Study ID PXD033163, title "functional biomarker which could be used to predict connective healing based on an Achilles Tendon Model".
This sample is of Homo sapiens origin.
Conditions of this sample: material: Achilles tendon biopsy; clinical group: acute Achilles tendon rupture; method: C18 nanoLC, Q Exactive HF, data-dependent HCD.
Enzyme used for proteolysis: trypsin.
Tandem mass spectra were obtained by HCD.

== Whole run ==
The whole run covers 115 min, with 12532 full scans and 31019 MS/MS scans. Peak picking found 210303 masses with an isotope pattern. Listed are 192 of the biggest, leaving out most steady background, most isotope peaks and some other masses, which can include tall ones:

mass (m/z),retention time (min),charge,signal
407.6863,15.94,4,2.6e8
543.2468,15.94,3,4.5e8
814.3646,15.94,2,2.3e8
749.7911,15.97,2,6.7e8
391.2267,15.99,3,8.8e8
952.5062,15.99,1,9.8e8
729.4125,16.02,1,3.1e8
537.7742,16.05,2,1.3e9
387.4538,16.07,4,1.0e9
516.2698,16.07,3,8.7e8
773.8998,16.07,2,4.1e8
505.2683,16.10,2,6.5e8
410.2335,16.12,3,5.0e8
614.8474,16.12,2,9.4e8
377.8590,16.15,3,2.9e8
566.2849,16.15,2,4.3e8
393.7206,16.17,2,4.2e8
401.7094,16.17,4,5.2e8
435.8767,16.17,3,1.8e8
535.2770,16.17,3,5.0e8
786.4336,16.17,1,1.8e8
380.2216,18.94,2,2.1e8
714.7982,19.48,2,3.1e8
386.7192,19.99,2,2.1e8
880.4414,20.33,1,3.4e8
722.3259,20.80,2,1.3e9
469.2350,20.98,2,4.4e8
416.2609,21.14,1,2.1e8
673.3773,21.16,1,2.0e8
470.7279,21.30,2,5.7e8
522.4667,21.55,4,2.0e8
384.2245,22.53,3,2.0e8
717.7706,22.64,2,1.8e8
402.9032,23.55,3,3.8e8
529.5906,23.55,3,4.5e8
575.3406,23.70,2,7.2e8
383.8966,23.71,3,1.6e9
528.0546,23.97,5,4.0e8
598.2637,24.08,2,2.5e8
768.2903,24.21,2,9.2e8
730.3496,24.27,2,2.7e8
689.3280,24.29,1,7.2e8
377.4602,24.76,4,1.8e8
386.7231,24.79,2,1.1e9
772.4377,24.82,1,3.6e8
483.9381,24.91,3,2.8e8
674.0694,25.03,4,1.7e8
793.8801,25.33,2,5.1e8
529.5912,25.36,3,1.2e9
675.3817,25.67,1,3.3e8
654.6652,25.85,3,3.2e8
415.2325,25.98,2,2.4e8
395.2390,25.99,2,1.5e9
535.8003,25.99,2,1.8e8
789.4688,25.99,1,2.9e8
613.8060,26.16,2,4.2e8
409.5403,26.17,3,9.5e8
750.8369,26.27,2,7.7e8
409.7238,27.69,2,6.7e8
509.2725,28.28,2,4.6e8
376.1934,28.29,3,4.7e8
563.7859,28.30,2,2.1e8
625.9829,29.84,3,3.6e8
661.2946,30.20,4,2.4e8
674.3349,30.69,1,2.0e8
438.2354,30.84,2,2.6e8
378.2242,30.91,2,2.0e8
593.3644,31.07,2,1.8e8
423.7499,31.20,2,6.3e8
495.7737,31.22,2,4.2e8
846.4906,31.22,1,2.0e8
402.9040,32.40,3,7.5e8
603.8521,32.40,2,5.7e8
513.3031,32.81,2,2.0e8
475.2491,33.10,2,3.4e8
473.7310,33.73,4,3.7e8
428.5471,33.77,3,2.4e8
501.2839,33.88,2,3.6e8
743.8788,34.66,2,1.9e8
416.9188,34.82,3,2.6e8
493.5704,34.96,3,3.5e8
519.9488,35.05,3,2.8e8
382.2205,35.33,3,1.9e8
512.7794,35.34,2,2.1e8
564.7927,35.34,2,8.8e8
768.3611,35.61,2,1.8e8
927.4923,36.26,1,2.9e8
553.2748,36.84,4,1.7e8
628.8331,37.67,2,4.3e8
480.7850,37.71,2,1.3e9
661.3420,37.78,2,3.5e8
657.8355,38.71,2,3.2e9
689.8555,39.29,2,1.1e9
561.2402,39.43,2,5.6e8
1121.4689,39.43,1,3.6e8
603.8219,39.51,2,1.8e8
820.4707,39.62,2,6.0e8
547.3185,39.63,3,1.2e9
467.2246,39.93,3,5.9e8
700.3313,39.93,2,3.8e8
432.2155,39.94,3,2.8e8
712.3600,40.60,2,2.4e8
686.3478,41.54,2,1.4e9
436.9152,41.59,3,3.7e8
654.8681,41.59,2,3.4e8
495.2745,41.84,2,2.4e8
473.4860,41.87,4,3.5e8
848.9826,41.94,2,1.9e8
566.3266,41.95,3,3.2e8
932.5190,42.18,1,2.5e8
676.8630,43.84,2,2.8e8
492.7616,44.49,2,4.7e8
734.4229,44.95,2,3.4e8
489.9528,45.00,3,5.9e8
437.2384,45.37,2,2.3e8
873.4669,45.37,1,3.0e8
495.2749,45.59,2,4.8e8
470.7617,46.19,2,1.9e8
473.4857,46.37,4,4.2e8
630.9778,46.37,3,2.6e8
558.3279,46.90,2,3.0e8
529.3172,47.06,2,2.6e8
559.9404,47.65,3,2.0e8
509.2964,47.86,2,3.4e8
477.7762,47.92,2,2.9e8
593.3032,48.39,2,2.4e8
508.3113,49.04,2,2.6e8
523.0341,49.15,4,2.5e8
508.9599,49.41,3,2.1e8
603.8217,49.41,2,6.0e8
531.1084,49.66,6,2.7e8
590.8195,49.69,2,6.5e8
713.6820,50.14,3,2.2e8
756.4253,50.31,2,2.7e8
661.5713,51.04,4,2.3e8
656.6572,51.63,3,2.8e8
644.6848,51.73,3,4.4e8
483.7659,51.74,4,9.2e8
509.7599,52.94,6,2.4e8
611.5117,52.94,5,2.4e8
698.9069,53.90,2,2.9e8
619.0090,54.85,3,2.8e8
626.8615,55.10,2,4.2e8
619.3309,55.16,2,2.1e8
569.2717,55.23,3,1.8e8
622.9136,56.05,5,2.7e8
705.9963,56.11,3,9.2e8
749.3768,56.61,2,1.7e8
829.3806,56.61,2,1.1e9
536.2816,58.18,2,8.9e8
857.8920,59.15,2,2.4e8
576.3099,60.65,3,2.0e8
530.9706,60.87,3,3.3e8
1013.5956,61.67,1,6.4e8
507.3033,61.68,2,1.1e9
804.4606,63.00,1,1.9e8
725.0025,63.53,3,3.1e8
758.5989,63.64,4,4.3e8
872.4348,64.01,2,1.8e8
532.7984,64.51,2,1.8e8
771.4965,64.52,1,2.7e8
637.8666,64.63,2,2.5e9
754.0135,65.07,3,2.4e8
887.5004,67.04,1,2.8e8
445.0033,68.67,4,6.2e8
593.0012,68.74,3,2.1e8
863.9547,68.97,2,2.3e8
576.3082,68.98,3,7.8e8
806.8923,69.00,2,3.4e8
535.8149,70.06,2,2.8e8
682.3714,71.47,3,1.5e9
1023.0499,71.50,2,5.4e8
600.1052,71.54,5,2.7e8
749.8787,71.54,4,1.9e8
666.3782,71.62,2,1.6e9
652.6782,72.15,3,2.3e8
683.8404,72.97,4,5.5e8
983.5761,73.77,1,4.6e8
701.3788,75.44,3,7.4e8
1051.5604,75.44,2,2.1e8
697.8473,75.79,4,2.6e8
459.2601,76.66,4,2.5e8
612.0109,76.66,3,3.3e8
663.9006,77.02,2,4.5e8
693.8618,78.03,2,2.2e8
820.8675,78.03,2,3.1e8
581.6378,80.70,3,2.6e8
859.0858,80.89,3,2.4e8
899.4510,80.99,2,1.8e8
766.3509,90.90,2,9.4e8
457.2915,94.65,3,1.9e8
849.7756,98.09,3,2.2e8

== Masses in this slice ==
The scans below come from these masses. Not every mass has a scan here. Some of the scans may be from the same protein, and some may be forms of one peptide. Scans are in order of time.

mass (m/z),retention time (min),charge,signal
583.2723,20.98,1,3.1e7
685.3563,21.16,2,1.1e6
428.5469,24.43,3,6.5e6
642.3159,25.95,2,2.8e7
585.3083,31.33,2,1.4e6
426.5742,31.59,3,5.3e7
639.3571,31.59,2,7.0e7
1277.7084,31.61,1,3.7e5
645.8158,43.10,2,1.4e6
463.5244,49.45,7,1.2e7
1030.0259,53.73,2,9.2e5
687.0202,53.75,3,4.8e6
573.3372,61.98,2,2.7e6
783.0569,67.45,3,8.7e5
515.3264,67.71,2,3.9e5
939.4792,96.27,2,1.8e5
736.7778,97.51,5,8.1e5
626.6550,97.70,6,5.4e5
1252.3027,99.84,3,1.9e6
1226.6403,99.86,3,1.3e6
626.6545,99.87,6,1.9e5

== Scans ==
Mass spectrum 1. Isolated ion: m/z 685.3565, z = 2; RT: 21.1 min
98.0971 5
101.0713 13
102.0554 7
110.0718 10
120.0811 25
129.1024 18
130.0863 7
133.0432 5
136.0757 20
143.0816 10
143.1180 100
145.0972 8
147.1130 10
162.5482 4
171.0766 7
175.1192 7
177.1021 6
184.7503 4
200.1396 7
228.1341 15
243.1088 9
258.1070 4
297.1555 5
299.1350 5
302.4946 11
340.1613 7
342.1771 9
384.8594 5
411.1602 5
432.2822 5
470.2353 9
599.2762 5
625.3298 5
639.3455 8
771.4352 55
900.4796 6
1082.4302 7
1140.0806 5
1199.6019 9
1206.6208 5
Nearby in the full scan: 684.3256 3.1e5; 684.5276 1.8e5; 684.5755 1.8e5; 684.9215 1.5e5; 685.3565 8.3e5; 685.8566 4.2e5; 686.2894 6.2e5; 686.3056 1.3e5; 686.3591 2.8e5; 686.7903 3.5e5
Proposed sequence: [+57.0215]-LGNQEPGGQTALK [probable, 85%]; else anything else [outside chance, 15%]
Protein: Alpha-2-antiplasmin (SERPINF2, P08697)
Peaks accounted for:
ion	m/z
imm(Q)	101.0713
imm(E)	102.0554
y(1)-18	129.1024
y(1)-17	130.0863
a(1)	143.1180
y(1)	147.1130
a(2)	200.1396
b(2)	228.1341
internal-NQ	243.1088
internal-QE	258.1070
internal-PGGQ	340.1613
b(3)	342.1771
y(4)	432.2822
b(4)	470.2353
b(5)	599.2762
y(8)	771.4352
y(9)	900.4796
y(12)	1199.6019

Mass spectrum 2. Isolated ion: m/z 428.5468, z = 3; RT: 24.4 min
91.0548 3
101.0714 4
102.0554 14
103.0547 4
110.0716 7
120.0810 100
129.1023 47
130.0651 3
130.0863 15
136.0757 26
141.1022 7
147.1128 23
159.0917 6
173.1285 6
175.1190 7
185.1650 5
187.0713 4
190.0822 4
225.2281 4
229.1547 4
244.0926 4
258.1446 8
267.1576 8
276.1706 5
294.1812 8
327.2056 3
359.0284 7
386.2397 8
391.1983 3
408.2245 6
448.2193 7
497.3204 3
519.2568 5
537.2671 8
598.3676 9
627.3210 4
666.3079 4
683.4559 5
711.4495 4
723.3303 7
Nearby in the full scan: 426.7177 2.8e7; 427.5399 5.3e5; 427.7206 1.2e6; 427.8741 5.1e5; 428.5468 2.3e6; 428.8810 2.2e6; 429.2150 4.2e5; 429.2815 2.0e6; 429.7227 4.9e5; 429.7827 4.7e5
Proposed sequence: [+57.0215]-FKDLGEENFK [favoured, 75%]; else FKD[+57.0215]LGEENFK [outside chance, 5%]; else anything else [outside chance, 20%]
Protein: Albumin (ALB, P02768)
Peaks accounted for, taking the likeliest candidate:
ion	m/z
imm(E)	102.0554
imm(F)	120.0810
y(1)-18	129.1023
y(1)-17	130.0863
y(1)	147.1128
internal-GE	187.0713
internal-EN	244.0926
y(2)-18	276.1706
y(2)	294.1812
y(3)-17	391.1983
y(3)	408.2245
b(3)	448.2193
y(4)-18	519.2568
y(4)	537.2671
y(5)	666.3079
y(6)	723.3303

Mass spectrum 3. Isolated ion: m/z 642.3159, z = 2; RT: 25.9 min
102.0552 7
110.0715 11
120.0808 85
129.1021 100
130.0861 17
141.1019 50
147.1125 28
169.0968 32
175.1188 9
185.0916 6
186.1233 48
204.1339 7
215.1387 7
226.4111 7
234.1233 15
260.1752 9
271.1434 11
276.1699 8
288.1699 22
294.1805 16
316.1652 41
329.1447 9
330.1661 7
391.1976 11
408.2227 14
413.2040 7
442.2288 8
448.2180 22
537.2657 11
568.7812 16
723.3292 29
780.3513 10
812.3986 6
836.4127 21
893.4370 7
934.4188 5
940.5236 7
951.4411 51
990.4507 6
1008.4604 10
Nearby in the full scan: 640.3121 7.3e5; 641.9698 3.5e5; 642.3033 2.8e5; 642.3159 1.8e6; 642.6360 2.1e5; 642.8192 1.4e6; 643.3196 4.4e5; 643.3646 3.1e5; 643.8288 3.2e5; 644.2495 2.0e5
Proposed sequence: FK[+57.0215]DLGEENFK [uncertain, 50%]; else [+57.0215]-FKDLGEENFK [outside chance, 25%]; else anything else [outside chance, 25%]
Protein: Albumin (ALB, P02768), if the peptide is right
Peaks accounted for, taking the likeliest candidate:
ion	m/z
imm(E)	102.0552
imm(F)	120.0808
y(1)-18	129.1021
y(1)-17	130.0861
y(1)	147.1125
y(2)-18	276.1699
y(2)	294.1805
b(2)-17	316.1652
y(3)-17	391.1976
y(3)	408.2227
b(3)	448.2180
y(4)	537.2657
y(9)(2+)	568.7812
y(6)	723.3292
y(7)	836.4127
y(8)-17	934.4188
y(8)	951.4411
b(8)	990.4507

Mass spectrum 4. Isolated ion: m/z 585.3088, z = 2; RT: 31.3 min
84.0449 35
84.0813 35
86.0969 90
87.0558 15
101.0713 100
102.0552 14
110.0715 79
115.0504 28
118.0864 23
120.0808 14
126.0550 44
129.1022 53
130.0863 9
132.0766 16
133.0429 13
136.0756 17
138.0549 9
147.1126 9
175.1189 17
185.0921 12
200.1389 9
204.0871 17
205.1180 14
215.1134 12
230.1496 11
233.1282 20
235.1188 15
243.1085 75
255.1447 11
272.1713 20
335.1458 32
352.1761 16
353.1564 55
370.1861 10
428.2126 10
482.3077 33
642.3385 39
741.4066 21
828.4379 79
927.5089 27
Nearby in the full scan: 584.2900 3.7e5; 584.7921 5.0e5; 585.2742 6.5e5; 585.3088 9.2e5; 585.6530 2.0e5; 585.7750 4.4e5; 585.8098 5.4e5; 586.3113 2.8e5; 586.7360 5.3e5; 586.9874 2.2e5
Proposed sequence: GGQVSVC[+57.0215]PLPR [secure, 99%]
Protein: Integrin alpha-M (ITGAM, P11215) (or a close relative)
Peaks accounted for:
ion	m/z
imm(Q-17)	84.0449
imm(L/I)	86.0969
a(2)	87.0558
imm(Q)	101.0713
b(2)	115.0504
imm(C(cam))	133.0429
y(1)	175.1189
a(3)	215.1134
b(3)	243.1085
y(2)-17	255.1447
y(2)	272.1713
y(4)	482.3077
y(5)	642.3385
y(6)	741.4066
y(7)	828.4379
y(8)	927.5089

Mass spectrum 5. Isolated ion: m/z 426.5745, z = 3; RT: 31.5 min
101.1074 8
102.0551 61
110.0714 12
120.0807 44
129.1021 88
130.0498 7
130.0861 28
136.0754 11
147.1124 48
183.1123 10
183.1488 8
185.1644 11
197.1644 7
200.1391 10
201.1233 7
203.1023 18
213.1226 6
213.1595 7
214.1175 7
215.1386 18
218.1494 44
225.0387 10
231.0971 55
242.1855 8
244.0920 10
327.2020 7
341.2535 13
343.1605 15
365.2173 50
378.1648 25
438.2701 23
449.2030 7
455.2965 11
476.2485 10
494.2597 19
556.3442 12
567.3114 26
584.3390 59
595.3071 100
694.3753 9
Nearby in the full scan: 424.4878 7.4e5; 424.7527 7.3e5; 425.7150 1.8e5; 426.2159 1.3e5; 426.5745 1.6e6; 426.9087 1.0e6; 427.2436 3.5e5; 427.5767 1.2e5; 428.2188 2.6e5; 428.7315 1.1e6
Proposed sequence: KLVNEVTEFAK [secure, 99%]
Protein: Albumin (ALB, P02768)
Peaks accounted for:
ion	m/z
a(1)	101.1074
imm(E)	102.0551
imm(F)	120.0807
y(1)-18	129.1021
y(1)-17	130.0861
y(1)	147.1124
y(3)(2+)	183.1123
internal-LV-28	185.1644
y(2)-18	200.1391
y(2)-17	201.1233
internal-TE-28	203.1023
internal-LV	213.1595
internal-VN	214.1175
y(2)	218.1494
internal-TE	231.0971
b(2)	242.1855
internal-NE	244.0920
internal-LVN	327.2020
b(3)	341.2535
internal-VNE	343.1605
y(3)	365.2173
internal-TEF	378.1648
b(4)-17	438.2701
internal-TEFA	449.2030
b(4)	455.2965
y(4)-18	476.2485
y(4)	494.2597
a(5)	556.3442
b(5)-17	567.3114
b(5)	584.3390
y(5)	595.3071
y(6)	694.3753

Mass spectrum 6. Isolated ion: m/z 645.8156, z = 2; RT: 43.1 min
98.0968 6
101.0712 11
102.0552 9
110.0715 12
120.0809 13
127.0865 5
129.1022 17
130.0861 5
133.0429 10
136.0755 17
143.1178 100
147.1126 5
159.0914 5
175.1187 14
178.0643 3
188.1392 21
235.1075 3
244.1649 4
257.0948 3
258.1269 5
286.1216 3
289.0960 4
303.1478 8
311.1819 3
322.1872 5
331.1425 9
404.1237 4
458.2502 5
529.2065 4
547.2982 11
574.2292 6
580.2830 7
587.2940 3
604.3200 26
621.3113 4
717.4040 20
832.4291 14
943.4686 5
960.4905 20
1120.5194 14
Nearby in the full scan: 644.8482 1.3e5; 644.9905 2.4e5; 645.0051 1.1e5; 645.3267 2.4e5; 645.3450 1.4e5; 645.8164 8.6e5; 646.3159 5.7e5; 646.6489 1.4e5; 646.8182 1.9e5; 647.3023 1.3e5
Proposed sequence: [+57.0215]-LC[+57.0215]QDLGPGAFR [probable, 85%]; else anything else [outside chance, 15%]
Protein: Alpha-2-antiplasmin (SERPINF2, P08697)
Peaks accounted for:
ion	m/z
imm(Q)	101.0712
imm(F)	120.0809
imm(C(cam))	133.0429
a(1)	143.1178
y(1)	175.1187
internal-C[+57.0215]Q	289.0960
a(2)	303.1478
y(2)	322.1872
b(2)	331.1425
internal-C[+57.0215]QD	404.1237
y(5)	547.2982
b(4)	574.2292
y(6)-17	587.2940
y(6)	604.3200
y(7)	717.4040
y(8)	832.4291
y(9)-17	943.4686
y(9)	960.4905
y(10)	1120.5194

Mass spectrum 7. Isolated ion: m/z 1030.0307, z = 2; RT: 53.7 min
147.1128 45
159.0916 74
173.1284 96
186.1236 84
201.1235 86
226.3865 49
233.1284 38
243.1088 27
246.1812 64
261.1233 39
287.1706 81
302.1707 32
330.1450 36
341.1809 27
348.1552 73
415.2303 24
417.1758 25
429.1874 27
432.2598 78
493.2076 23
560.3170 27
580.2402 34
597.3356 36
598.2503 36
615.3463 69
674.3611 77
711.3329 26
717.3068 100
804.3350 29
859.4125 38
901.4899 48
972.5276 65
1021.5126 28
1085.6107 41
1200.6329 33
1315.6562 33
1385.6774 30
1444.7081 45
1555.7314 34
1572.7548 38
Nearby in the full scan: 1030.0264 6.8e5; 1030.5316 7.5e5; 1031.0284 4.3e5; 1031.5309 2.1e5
Proposed sequence: SLTGKQEDDLANINQWVK [secure, 99%]
Protein: Alpha-2-antiplasmin (SERPINF2, P08697)
Peaks accounted for:
ion	m/z
y(1)	147.1128
imm(W)	159.0916
a(2)	173.1284
internal-GK	186.1236
b(2)	201.1235
internal-NQ	243.1088
y(2)	246.1812
internal-TGK	287.1706
b(3)	302.1707
b(4)-18	341.1809
y(3)-17	415.2303
internal-NQW	429.1874
y(3)	432.2598
y(4)	560.3170
b(6)-18	597.3356
b(6)	615.3463
y(5)	674.3611
b(8)	859.4125
y(7)	901.4899
y(8)	972.5276
precursor-17(2+)	1021.5126
y(9)	1085.6107
y(10)	1200.6329
y(11)	1315.6562
b(13)	1385.6774
y(12)	1444.7081
y(13)-17	1555.7314
y(13)	1572.7548

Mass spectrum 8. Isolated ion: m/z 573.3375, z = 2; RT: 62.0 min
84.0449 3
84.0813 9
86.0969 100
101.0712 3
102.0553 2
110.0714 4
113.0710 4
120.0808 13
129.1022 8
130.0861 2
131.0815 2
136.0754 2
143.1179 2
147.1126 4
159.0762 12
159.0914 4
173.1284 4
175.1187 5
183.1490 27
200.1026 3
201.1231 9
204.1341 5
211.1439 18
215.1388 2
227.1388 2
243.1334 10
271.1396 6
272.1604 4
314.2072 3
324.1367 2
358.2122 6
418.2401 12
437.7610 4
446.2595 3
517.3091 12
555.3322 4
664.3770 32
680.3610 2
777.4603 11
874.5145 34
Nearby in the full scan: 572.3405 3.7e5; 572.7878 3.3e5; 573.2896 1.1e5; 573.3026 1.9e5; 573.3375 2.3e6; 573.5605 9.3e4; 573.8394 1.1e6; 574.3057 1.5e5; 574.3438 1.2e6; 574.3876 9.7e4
Proposed sequence: TGLPLFVGSVR [secure, 99%]
Protein: Alpha-2-antiplasmin (SERPINF2, P08697)
Peaks accounted for:
ion	m/z
imm(L/I)	86.0969
imm(F)	120.0808
a(2)	131.0815
b(2)	159.0762
y(1)	175.1187
internal-LP-28	183.1490
internal-LP	211.1439
b(3)	272.1604
internal-PLF	358.2122
y(4)	418.2401
y(8)(2+)	437.7610
y(5)	517.3091
y(6)	664.3770
y(7)	777.4603
y(8)	874.5145

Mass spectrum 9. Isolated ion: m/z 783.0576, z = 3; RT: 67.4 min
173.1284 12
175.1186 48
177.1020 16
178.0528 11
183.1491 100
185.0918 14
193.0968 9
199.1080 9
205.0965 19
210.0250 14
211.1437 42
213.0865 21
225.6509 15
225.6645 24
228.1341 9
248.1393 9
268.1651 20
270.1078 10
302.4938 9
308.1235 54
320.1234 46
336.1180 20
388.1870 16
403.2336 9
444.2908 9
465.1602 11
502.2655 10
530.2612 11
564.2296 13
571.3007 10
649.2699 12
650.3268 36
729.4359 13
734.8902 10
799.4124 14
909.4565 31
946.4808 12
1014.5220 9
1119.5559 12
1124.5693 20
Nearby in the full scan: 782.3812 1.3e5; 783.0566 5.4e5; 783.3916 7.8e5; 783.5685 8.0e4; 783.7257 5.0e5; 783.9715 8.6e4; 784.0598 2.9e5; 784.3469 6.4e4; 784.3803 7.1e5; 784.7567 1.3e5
Proposed sequence: FGDPLGYEDVIPEADREGVIR [probable, 90%]
Protein: Integrin alpha-M (ITGAM, P11215)
Peaks accounted for:
ion	m/z
y(1)	175.1186
a(2)	177.1020
b(2)	205.0965
internal-PLG	268.1651
internal-GDP	270.1078
b(3)	320.1234
y(4)	444.2908
internal-GYED	465.1602
a(5)	502.2655
b(5)	530.2612
y(10)(2+)	571.3007
y(6)	729.4359
y(13)(2+)	734.8902
y(14)(2+)	799.4124
y(16)(2+)	909.4565
y(18)(2+)	1014.5220
y(10)-17	1124.5693

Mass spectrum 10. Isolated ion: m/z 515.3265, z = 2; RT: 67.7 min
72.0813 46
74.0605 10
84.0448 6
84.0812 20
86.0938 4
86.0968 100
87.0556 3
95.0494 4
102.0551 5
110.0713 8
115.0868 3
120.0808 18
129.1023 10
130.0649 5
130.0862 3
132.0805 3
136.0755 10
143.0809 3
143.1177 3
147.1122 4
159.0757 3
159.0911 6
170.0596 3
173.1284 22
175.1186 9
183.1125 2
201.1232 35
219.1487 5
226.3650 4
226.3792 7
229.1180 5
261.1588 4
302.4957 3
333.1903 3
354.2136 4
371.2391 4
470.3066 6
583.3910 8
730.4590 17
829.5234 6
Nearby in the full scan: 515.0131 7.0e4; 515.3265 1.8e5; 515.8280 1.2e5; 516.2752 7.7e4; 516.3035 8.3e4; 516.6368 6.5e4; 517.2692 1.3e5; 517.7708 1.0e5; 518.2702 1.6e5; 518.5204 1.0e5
Proposed sequence: SLVFLVPVR [secure, 99%]
Protein: Integrin alpha-M (ITGAM, P11215)
Peaks accounted for:
ion	m/z
imm(V)	72.0813
imm(L/I)	86.0968
imm(F)	120.0808
a(2)	173.1284
y(1)	175.1186
b(2)-18	183.1125
b(2)	201.1232
internal-FL	261.1588
y(3)-17	354.2136
y(3)	371.2391
y(4)	470.3066
y(5)	583.3910
y(6)	730.4590
y(7)	829.5234

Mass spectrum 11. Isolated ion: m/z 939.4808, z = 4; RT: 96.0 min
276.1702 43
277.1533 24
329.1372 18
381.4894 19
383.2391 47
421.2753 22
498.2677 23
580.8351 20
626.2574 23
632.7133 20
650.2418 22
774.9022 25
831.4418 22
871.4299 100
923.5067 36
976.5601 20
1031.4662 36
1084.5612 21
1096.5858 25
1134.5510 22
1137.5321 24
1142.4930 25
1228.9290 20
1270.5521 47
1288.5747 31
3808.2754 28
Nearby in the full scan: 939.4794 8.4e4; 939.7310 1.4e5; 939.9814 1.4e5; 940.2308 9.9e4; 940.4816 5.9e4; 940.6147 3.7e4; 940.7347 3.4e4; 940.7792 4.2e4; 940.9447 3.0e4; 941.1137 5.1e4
Proposed sequence: FKDLGE[+57.0215]ENFKALVLIAFAQYLQQC[+57.0215]PFEDHVK [outside chance, 10%]; else FKDLGEE[+57.0215]NFKALVLIAFAQYLQQC[+57.0215]PFEDHVK [outside chance, 10%]; else FKD[+57.0215]LGEENFKALVLIAFAQYLQQC[+57.0215]PFEDHVK [outside chance, 10%]; else anything else [favoured, 70%]
Protein: Albumin (ALB, P02768), if the peptide is right
Peaks accounted for, taking the likeliest candidate:
ion	m/z
b(2)	276.1702
internal-YL	277.1533
y(3)	383.2391
y(4)	498.2677
internal-PFEDH	626.2574
b(13)(2+)	774.9022
b(14)(2+)	831.4418
y(7)	871.4299
b(16)(2+)	923.5067
y(8)	1031.4662
y(27)(3+)	1084.5612
b(19)(2+)	1096.5858
b(9)	1137.5321
y(9)-17	1142.4930
y(10)-17	1270.5521

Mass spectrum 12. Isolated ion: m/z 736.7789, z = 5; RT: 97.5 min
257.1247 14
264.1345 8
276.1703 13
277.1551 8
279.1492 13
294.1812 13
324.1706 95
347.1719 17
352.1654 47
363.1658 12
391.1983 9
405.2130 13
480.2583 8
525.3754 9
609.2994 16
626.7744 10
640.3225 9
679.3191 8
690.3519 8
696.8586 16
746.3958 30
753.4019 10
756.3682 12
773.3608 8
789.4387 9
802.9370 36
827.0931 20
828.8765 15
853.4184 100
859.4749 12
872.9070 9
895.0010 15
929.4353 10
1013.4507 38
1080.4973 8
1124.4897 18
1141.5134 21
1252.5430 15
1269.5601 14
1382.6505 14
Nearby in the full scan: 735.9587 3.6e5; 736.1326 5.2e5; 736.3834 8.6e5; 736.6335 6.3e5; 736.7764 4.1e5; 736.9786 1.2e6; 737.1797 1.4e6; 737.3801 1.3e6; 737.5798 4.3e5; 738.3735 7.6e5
Proposed sequence: FKDLGEENFKALVLIAFAQYLQQC[+57.0215]PFED[-18.0106]HVK [favoured, 75%]; else FKDLGEENFKALVLIAFAQYLQQC[+57.0215]PFE[-18.0106]DHVK [outside chance, 10%]; else anything else [outside chance, 15%]
Protein: Albumin (ALB, P02768)
Peaks accounted for, taking the likeliest candidate:
ion	m/z
internal-QQ	257.1247
b(2)	276.1703
internal-YL	277.1551
internal-FAQ	347.1719
internal-AQY	363.1658
b(3)	391.1983
internal-QYL	405.2130
y(4)	480.2583
y(5)	609.2994
y(10)-17(2+)	626.7744
b(11)(2+)	640.3225
b(6)	690.3519
b(12)(2+)	696.8586
b(13)(2+)	746.3958
y(6)	756.3682
y(12)(2+)	773.3608
b(14)(2+)	802.9370
y(13)-17(2+)	828.8765
y(7)	853.4184
b(15)(2+)	859.4749
y(14)(2+)	872.9070
b(16)(2+)	895.0010
y(8)	1013.4507
b(9)	1080.4973
y(9)-17	1124.4897
y(9)	1141.5134
y(10)-17	1252.5430
y(10)	1269.5601
y(11)	1382.6505

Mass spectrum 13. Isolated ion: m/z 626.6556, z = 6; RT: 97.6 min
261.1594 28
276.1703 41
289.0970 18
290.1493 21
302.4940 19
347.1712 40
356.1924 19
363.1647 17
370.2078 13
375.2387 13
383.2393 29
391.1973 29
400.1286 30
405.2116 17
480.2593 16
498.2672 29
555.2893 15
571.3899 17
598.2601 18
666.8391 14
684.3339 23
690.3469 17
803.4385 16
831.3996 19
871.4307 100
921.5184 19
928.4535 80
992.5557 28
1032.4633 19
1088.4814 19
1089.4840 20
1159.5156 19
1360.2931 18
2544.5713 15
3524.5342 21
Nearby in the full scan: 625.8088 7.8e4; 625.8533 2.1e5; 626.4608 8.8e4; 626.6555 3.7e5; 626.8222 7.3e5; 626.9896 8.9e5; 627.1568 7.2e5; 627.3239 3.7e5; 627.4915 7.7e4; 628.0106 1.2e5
Proposed sequence: FKDLGEENFKALVLIAFAQYLQQC[+57.0215]PFE[+57.0215]DHVK [outside chance, 20%]; else FKDLGEENFKALVLIAFAQYLQQC[+57.0215]PFED[+57.0215]HVK [outside chance, 10%]; else anything else [favoured, 70%]
Protein: Albumin (ALB, P02768), if the peptide is right
Peaks accounted for, taking the likeliest candidate:
ion	m/z
b(2)	276.1703
internal-AFA	290.1493
internal-FAQ	347.1712
internal-AQY	363.1647
internal-LQQ	370.2078
y(3)	383.2393
b(3)	391.1973
internal-QYL	405.2116
y(4)-18	480.2593
y(4)	498.2672
y(5)	684.3339
b(6)	690.3469
y(6)	831.3996
y(7)	928.4535
y(8)	1088.4814
y(8) 13C	1089.4840

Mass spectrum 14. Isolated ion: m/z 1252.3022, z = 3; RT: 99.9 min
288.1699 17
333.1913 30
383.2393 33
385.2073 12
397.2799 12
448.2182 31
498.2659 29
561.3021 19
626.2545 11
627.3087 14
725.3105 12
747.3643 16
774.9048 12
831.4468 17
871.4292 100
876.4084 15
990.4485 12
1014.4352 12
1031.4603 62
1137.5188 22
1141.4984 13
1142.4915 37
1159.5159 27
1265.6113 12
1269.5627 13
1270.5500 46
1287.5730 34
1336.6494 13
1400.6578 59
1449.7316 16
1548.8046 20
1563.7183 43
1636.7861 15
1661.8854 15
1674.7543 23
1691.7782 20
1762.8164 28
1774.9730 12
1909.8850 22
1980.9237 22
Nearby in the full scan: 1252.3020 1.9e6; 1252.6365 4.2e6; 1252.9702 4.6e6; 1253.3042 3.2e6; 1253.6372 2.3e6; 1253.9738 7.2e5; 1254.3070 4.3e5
Proposed sequence: [+57.0215]-FKDLGEENFKALVLIAFAQYLQQC[+57.0215]PFEDHVK [favoured, 70%]; else anything else [outside chance, 30%]
Protein: Albumin (ALB, P02768), if the peptide is right
Peaks accounted for:
ion	m/z
b(2)	333.1913
y(3)	383.2393
internal-ALVL	397.2799
b(3)	448.2182
y(4)	498.2659
b(4)	561.3021
internal-PFEDH	626.2545
y(5)	627.3087
b(6)	747.3643
b(13)(2+)	774.9048
b(14)(2+)	831.4468
y(7)	871.4292
b(7)	876.4084
b(8)	990.4485
y(8)-17	1014.4352
y(8)	1031.4603
b(9)	1137.5188
y(9)-18	1141.4984
y(9)-17	1142.4915
y(9)	1159.5159
b(10)	1265.6113
y(10)-18	1269.5627
y(10)-17	1270.5500
y(10)	1287.5730
b(11)	1336.6494
y(11)	1400.6578
b(12)	1449.7316
b(13)	1548.8046
y(12)	1563.7183
b(14)	1661.8854
y(13)-17	1674.7543
y(13)	1691.7782
y(14)	1762.8164
b(15)	1774.9730
y(15)	1909.8850
y(16)	1980.9237

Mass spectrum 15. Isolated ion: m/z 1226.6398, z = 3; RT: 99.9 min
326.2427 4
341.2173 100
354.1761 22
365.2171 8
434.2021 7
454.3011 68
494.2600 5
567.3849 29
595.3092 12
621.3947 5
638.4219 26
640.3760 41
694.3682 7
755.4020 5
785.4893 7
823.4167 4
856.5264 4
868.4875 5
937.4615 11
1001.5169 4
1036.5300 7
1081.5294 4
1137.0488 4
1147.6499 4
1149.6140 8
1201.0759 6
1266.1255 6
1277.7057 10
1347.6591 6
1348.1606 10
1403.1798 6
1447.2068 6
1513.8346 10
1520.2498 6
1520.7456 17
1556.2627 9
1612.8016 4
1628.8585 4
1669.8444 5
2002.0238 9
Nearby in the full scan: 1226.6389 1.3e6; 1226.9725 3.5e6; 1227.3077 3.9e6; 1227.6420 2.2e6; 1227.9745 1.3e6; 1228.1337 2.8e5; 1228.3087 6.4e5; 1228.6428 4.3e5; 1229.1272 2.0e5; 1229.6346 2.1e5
Relative to scan 5, the neutral mass is about 2400.20 Da heavier. The peaks in common include that scan's y(3), y(4), y(5) and y(6).
Proposed sequence: [+57.0215]-ALVLIAFAQYLQQC[+57.0215]PFEDHVKLVNEVTEFAK [favoured, 75%]; else anything else [outside chance, 25%]
Protein: Albumin (ALB, P02768), if the peptide is right
Peaks accounted for:
ion	m/z
internal-LVL	326.2427
b(3)	341.2173
y(3)	365.2171
b(4)	454.3011
y(4)	494.2600
b(5)	567.3849
y(5)	595.3092
b(6)	638.4219
y(6)	694.3682
b(7)	785.4893
y(7)	823.4167
b(8)	856.5264
y(8)	937.4615
y(17)(2+)	1001.5169
y(9)	1036.5300
y(18)(2+)	1081.5294
y(19)-17(2+)	1137.0488
b(10)	1147.6499
y(10)	1149.6140
y(20)-17(2+)	1201.0759
y(21)(2+)	1266.1255
y(11)	1277.7057
y(22)(2+)	1347.6591
y(22)(2+) 13C	1348.1606
y(23)-17(2+)	1403.1798
y(24)(2+)	1447.2068
y(13)	1513.8346
y(25)(2+)	1520.7456
y(26)(2+)	1556.2627
y(27)(2+)	1612.8016
y(14)	1628.8585
y(17)	2002.0238

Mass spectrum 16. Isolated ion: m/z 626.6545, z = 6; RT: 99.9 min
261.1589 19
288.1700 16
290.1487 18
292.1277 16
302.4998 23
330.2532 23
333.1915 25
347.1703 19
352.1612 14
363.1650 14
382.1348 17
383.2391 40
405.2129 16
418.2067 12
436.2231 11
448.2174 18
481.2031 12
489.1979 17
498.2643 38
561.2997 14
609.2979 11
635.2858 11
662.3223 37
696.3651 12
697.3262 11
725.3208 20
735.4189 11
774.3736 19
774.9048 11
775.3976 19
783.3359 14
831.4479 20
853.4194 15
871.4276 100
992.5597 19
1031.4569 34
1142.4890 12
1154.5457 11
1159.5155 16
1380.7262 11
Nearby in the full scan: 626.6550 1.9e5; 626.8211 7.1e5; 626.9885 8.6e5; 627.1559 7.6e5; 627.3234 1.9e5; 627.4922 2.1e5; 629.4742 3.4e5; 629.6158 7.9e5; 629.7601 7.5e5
Proposed sequence: [+57.0215]-FKDLGEENFKALVLIAFAQYLQQC[+57.0215]PFEDHVK [outside chance, 35%]; else anything else [favoured, 65%]
Protein: Albumin (ALB, P02768), if the peptide is right
Peaks accounted for:
ion	m/z
internal-AFA	290.1487
internal-QY	292.1277
b(2)	333.1915
internal-FAQ	347.1703
internal-DHV	352.1612
internal-AQY	363.1650
internal-EDH	382.1348
y(3)	383.2391
internal-QYL	405.2129
internal-AFAQ	418.2067
y(7)(2+)	436.2231
b(3)	448.2174
internal-EDHV	481.2031
internal-PFED	489.1979
y(4)	498.2643
b(4)	561.2997
y(5)-18	609.2979
y(10)-18(2+)	635.2858
internal-PFEDHV	725.3208
y(6)	774.3736
b(13)(2+)	774.9048
b(14)(2+)	831.4479
y(7)-18	853.4194
y(7)	871.4276
y(8)	1031.4569
y(9)-17	1142.4890
y(9)	1159.5155

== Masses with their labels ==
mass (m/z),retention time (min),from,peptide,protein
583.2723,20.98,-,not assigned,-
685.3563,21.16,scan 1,[+57.0215]-LGNQEPGGQTALK,SERPINF2
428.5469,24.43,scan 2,[+57.0215]-FKDLGEENFK (site uncertain),ALB
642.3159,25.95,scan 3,FK[+57.0215]DLGEENFK (only a guess),"ALB, if the peptide is right"
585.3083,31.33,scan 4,GGQVSVC[+57.0215]PLPR,ITGAM (or a close relative)
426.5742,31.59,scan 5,KLVNEVTEFAK,ALB
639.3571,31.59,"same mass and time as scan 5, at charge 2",KLVNEVTEFAK,ALB
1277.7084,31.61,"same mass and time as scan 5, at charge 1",KLVNEVTEFAK,ALB
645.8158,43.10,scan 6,[+57.0215]-LC[+57.0215]QDLGPGAFR,SERPINF2
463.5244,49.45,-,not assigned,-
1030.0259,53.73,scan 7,SLTGKQEDDLANINQWVK,SERPINF2
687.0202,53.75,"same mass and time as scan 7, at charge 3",SLTGKQEDDLANINQWVK,SERPINF2
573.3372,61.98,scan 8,TGLPLFVGSVR,SERPINF2
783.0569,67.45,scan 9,FGDPLGYEDVIPEADREGVIR,ITGAM
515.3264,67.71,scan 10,SLVFLVPVR,ITGAM
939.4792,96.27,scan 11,FKDLGE[+57.0215]ENFKALVLIAFAQYLQQC[+57.0215]PFEDHVK (only a guess),"ALB, if the peptide is right"
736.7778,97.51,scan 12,FKDLGEENFKALVLIAFAQYLQQC[+57.0215]PFED[-18.0106]HVK (site uncertain),ALB
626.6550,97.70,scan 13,FKDLGEENFKALVLIAFAQYLQQC[+57.0215]PFE[+57.0215]DHVK (only a guess),"ALB, if the peptide is right"
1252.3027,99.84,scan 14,[+57.0215]-FKDLGEENFKALVLIAFAQYLQQC[+57.0215]PFEDHVK (uncertain),"ALB, if the peptide is right"
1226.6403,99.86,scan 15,[+57.0215]-ALVLIAFAQYLQQC[+57.0215]PFEDHVKLVNEVTEFAK (uncertain),"ALB, if the peptide is right"
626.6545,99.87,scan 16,[+57.0215]-FKDLGEENFKALVLIAFAQYLQQC[+57.0215]PFEDHVK (only a guess),"ALB, if the peptide is right"

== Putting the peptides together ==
- Scans 1, 6, 7 and 8: 4 peptides of Alpha-2-antiplasmin (SERPINF2, P08697). These scans cover residues 52-64, 151-161, 192-209 and 424-434 of its 491 residues.
- Scans 2, 5 and 12: 3 peptides of Albumin (ALB, P02768). These scans cover residues 35-75 of its 609 residues. Scans 3, 11, 13, 14, 15 and 16 may belong here too.
- Scans 4, 9 and 10: 3 peptides of Integrin alpha-M (ITGAM, P11215). These scans cover residues 262-282, 488-498 and 968-976 of its 1152 residues. 1 of the peptides could also come from a close relative.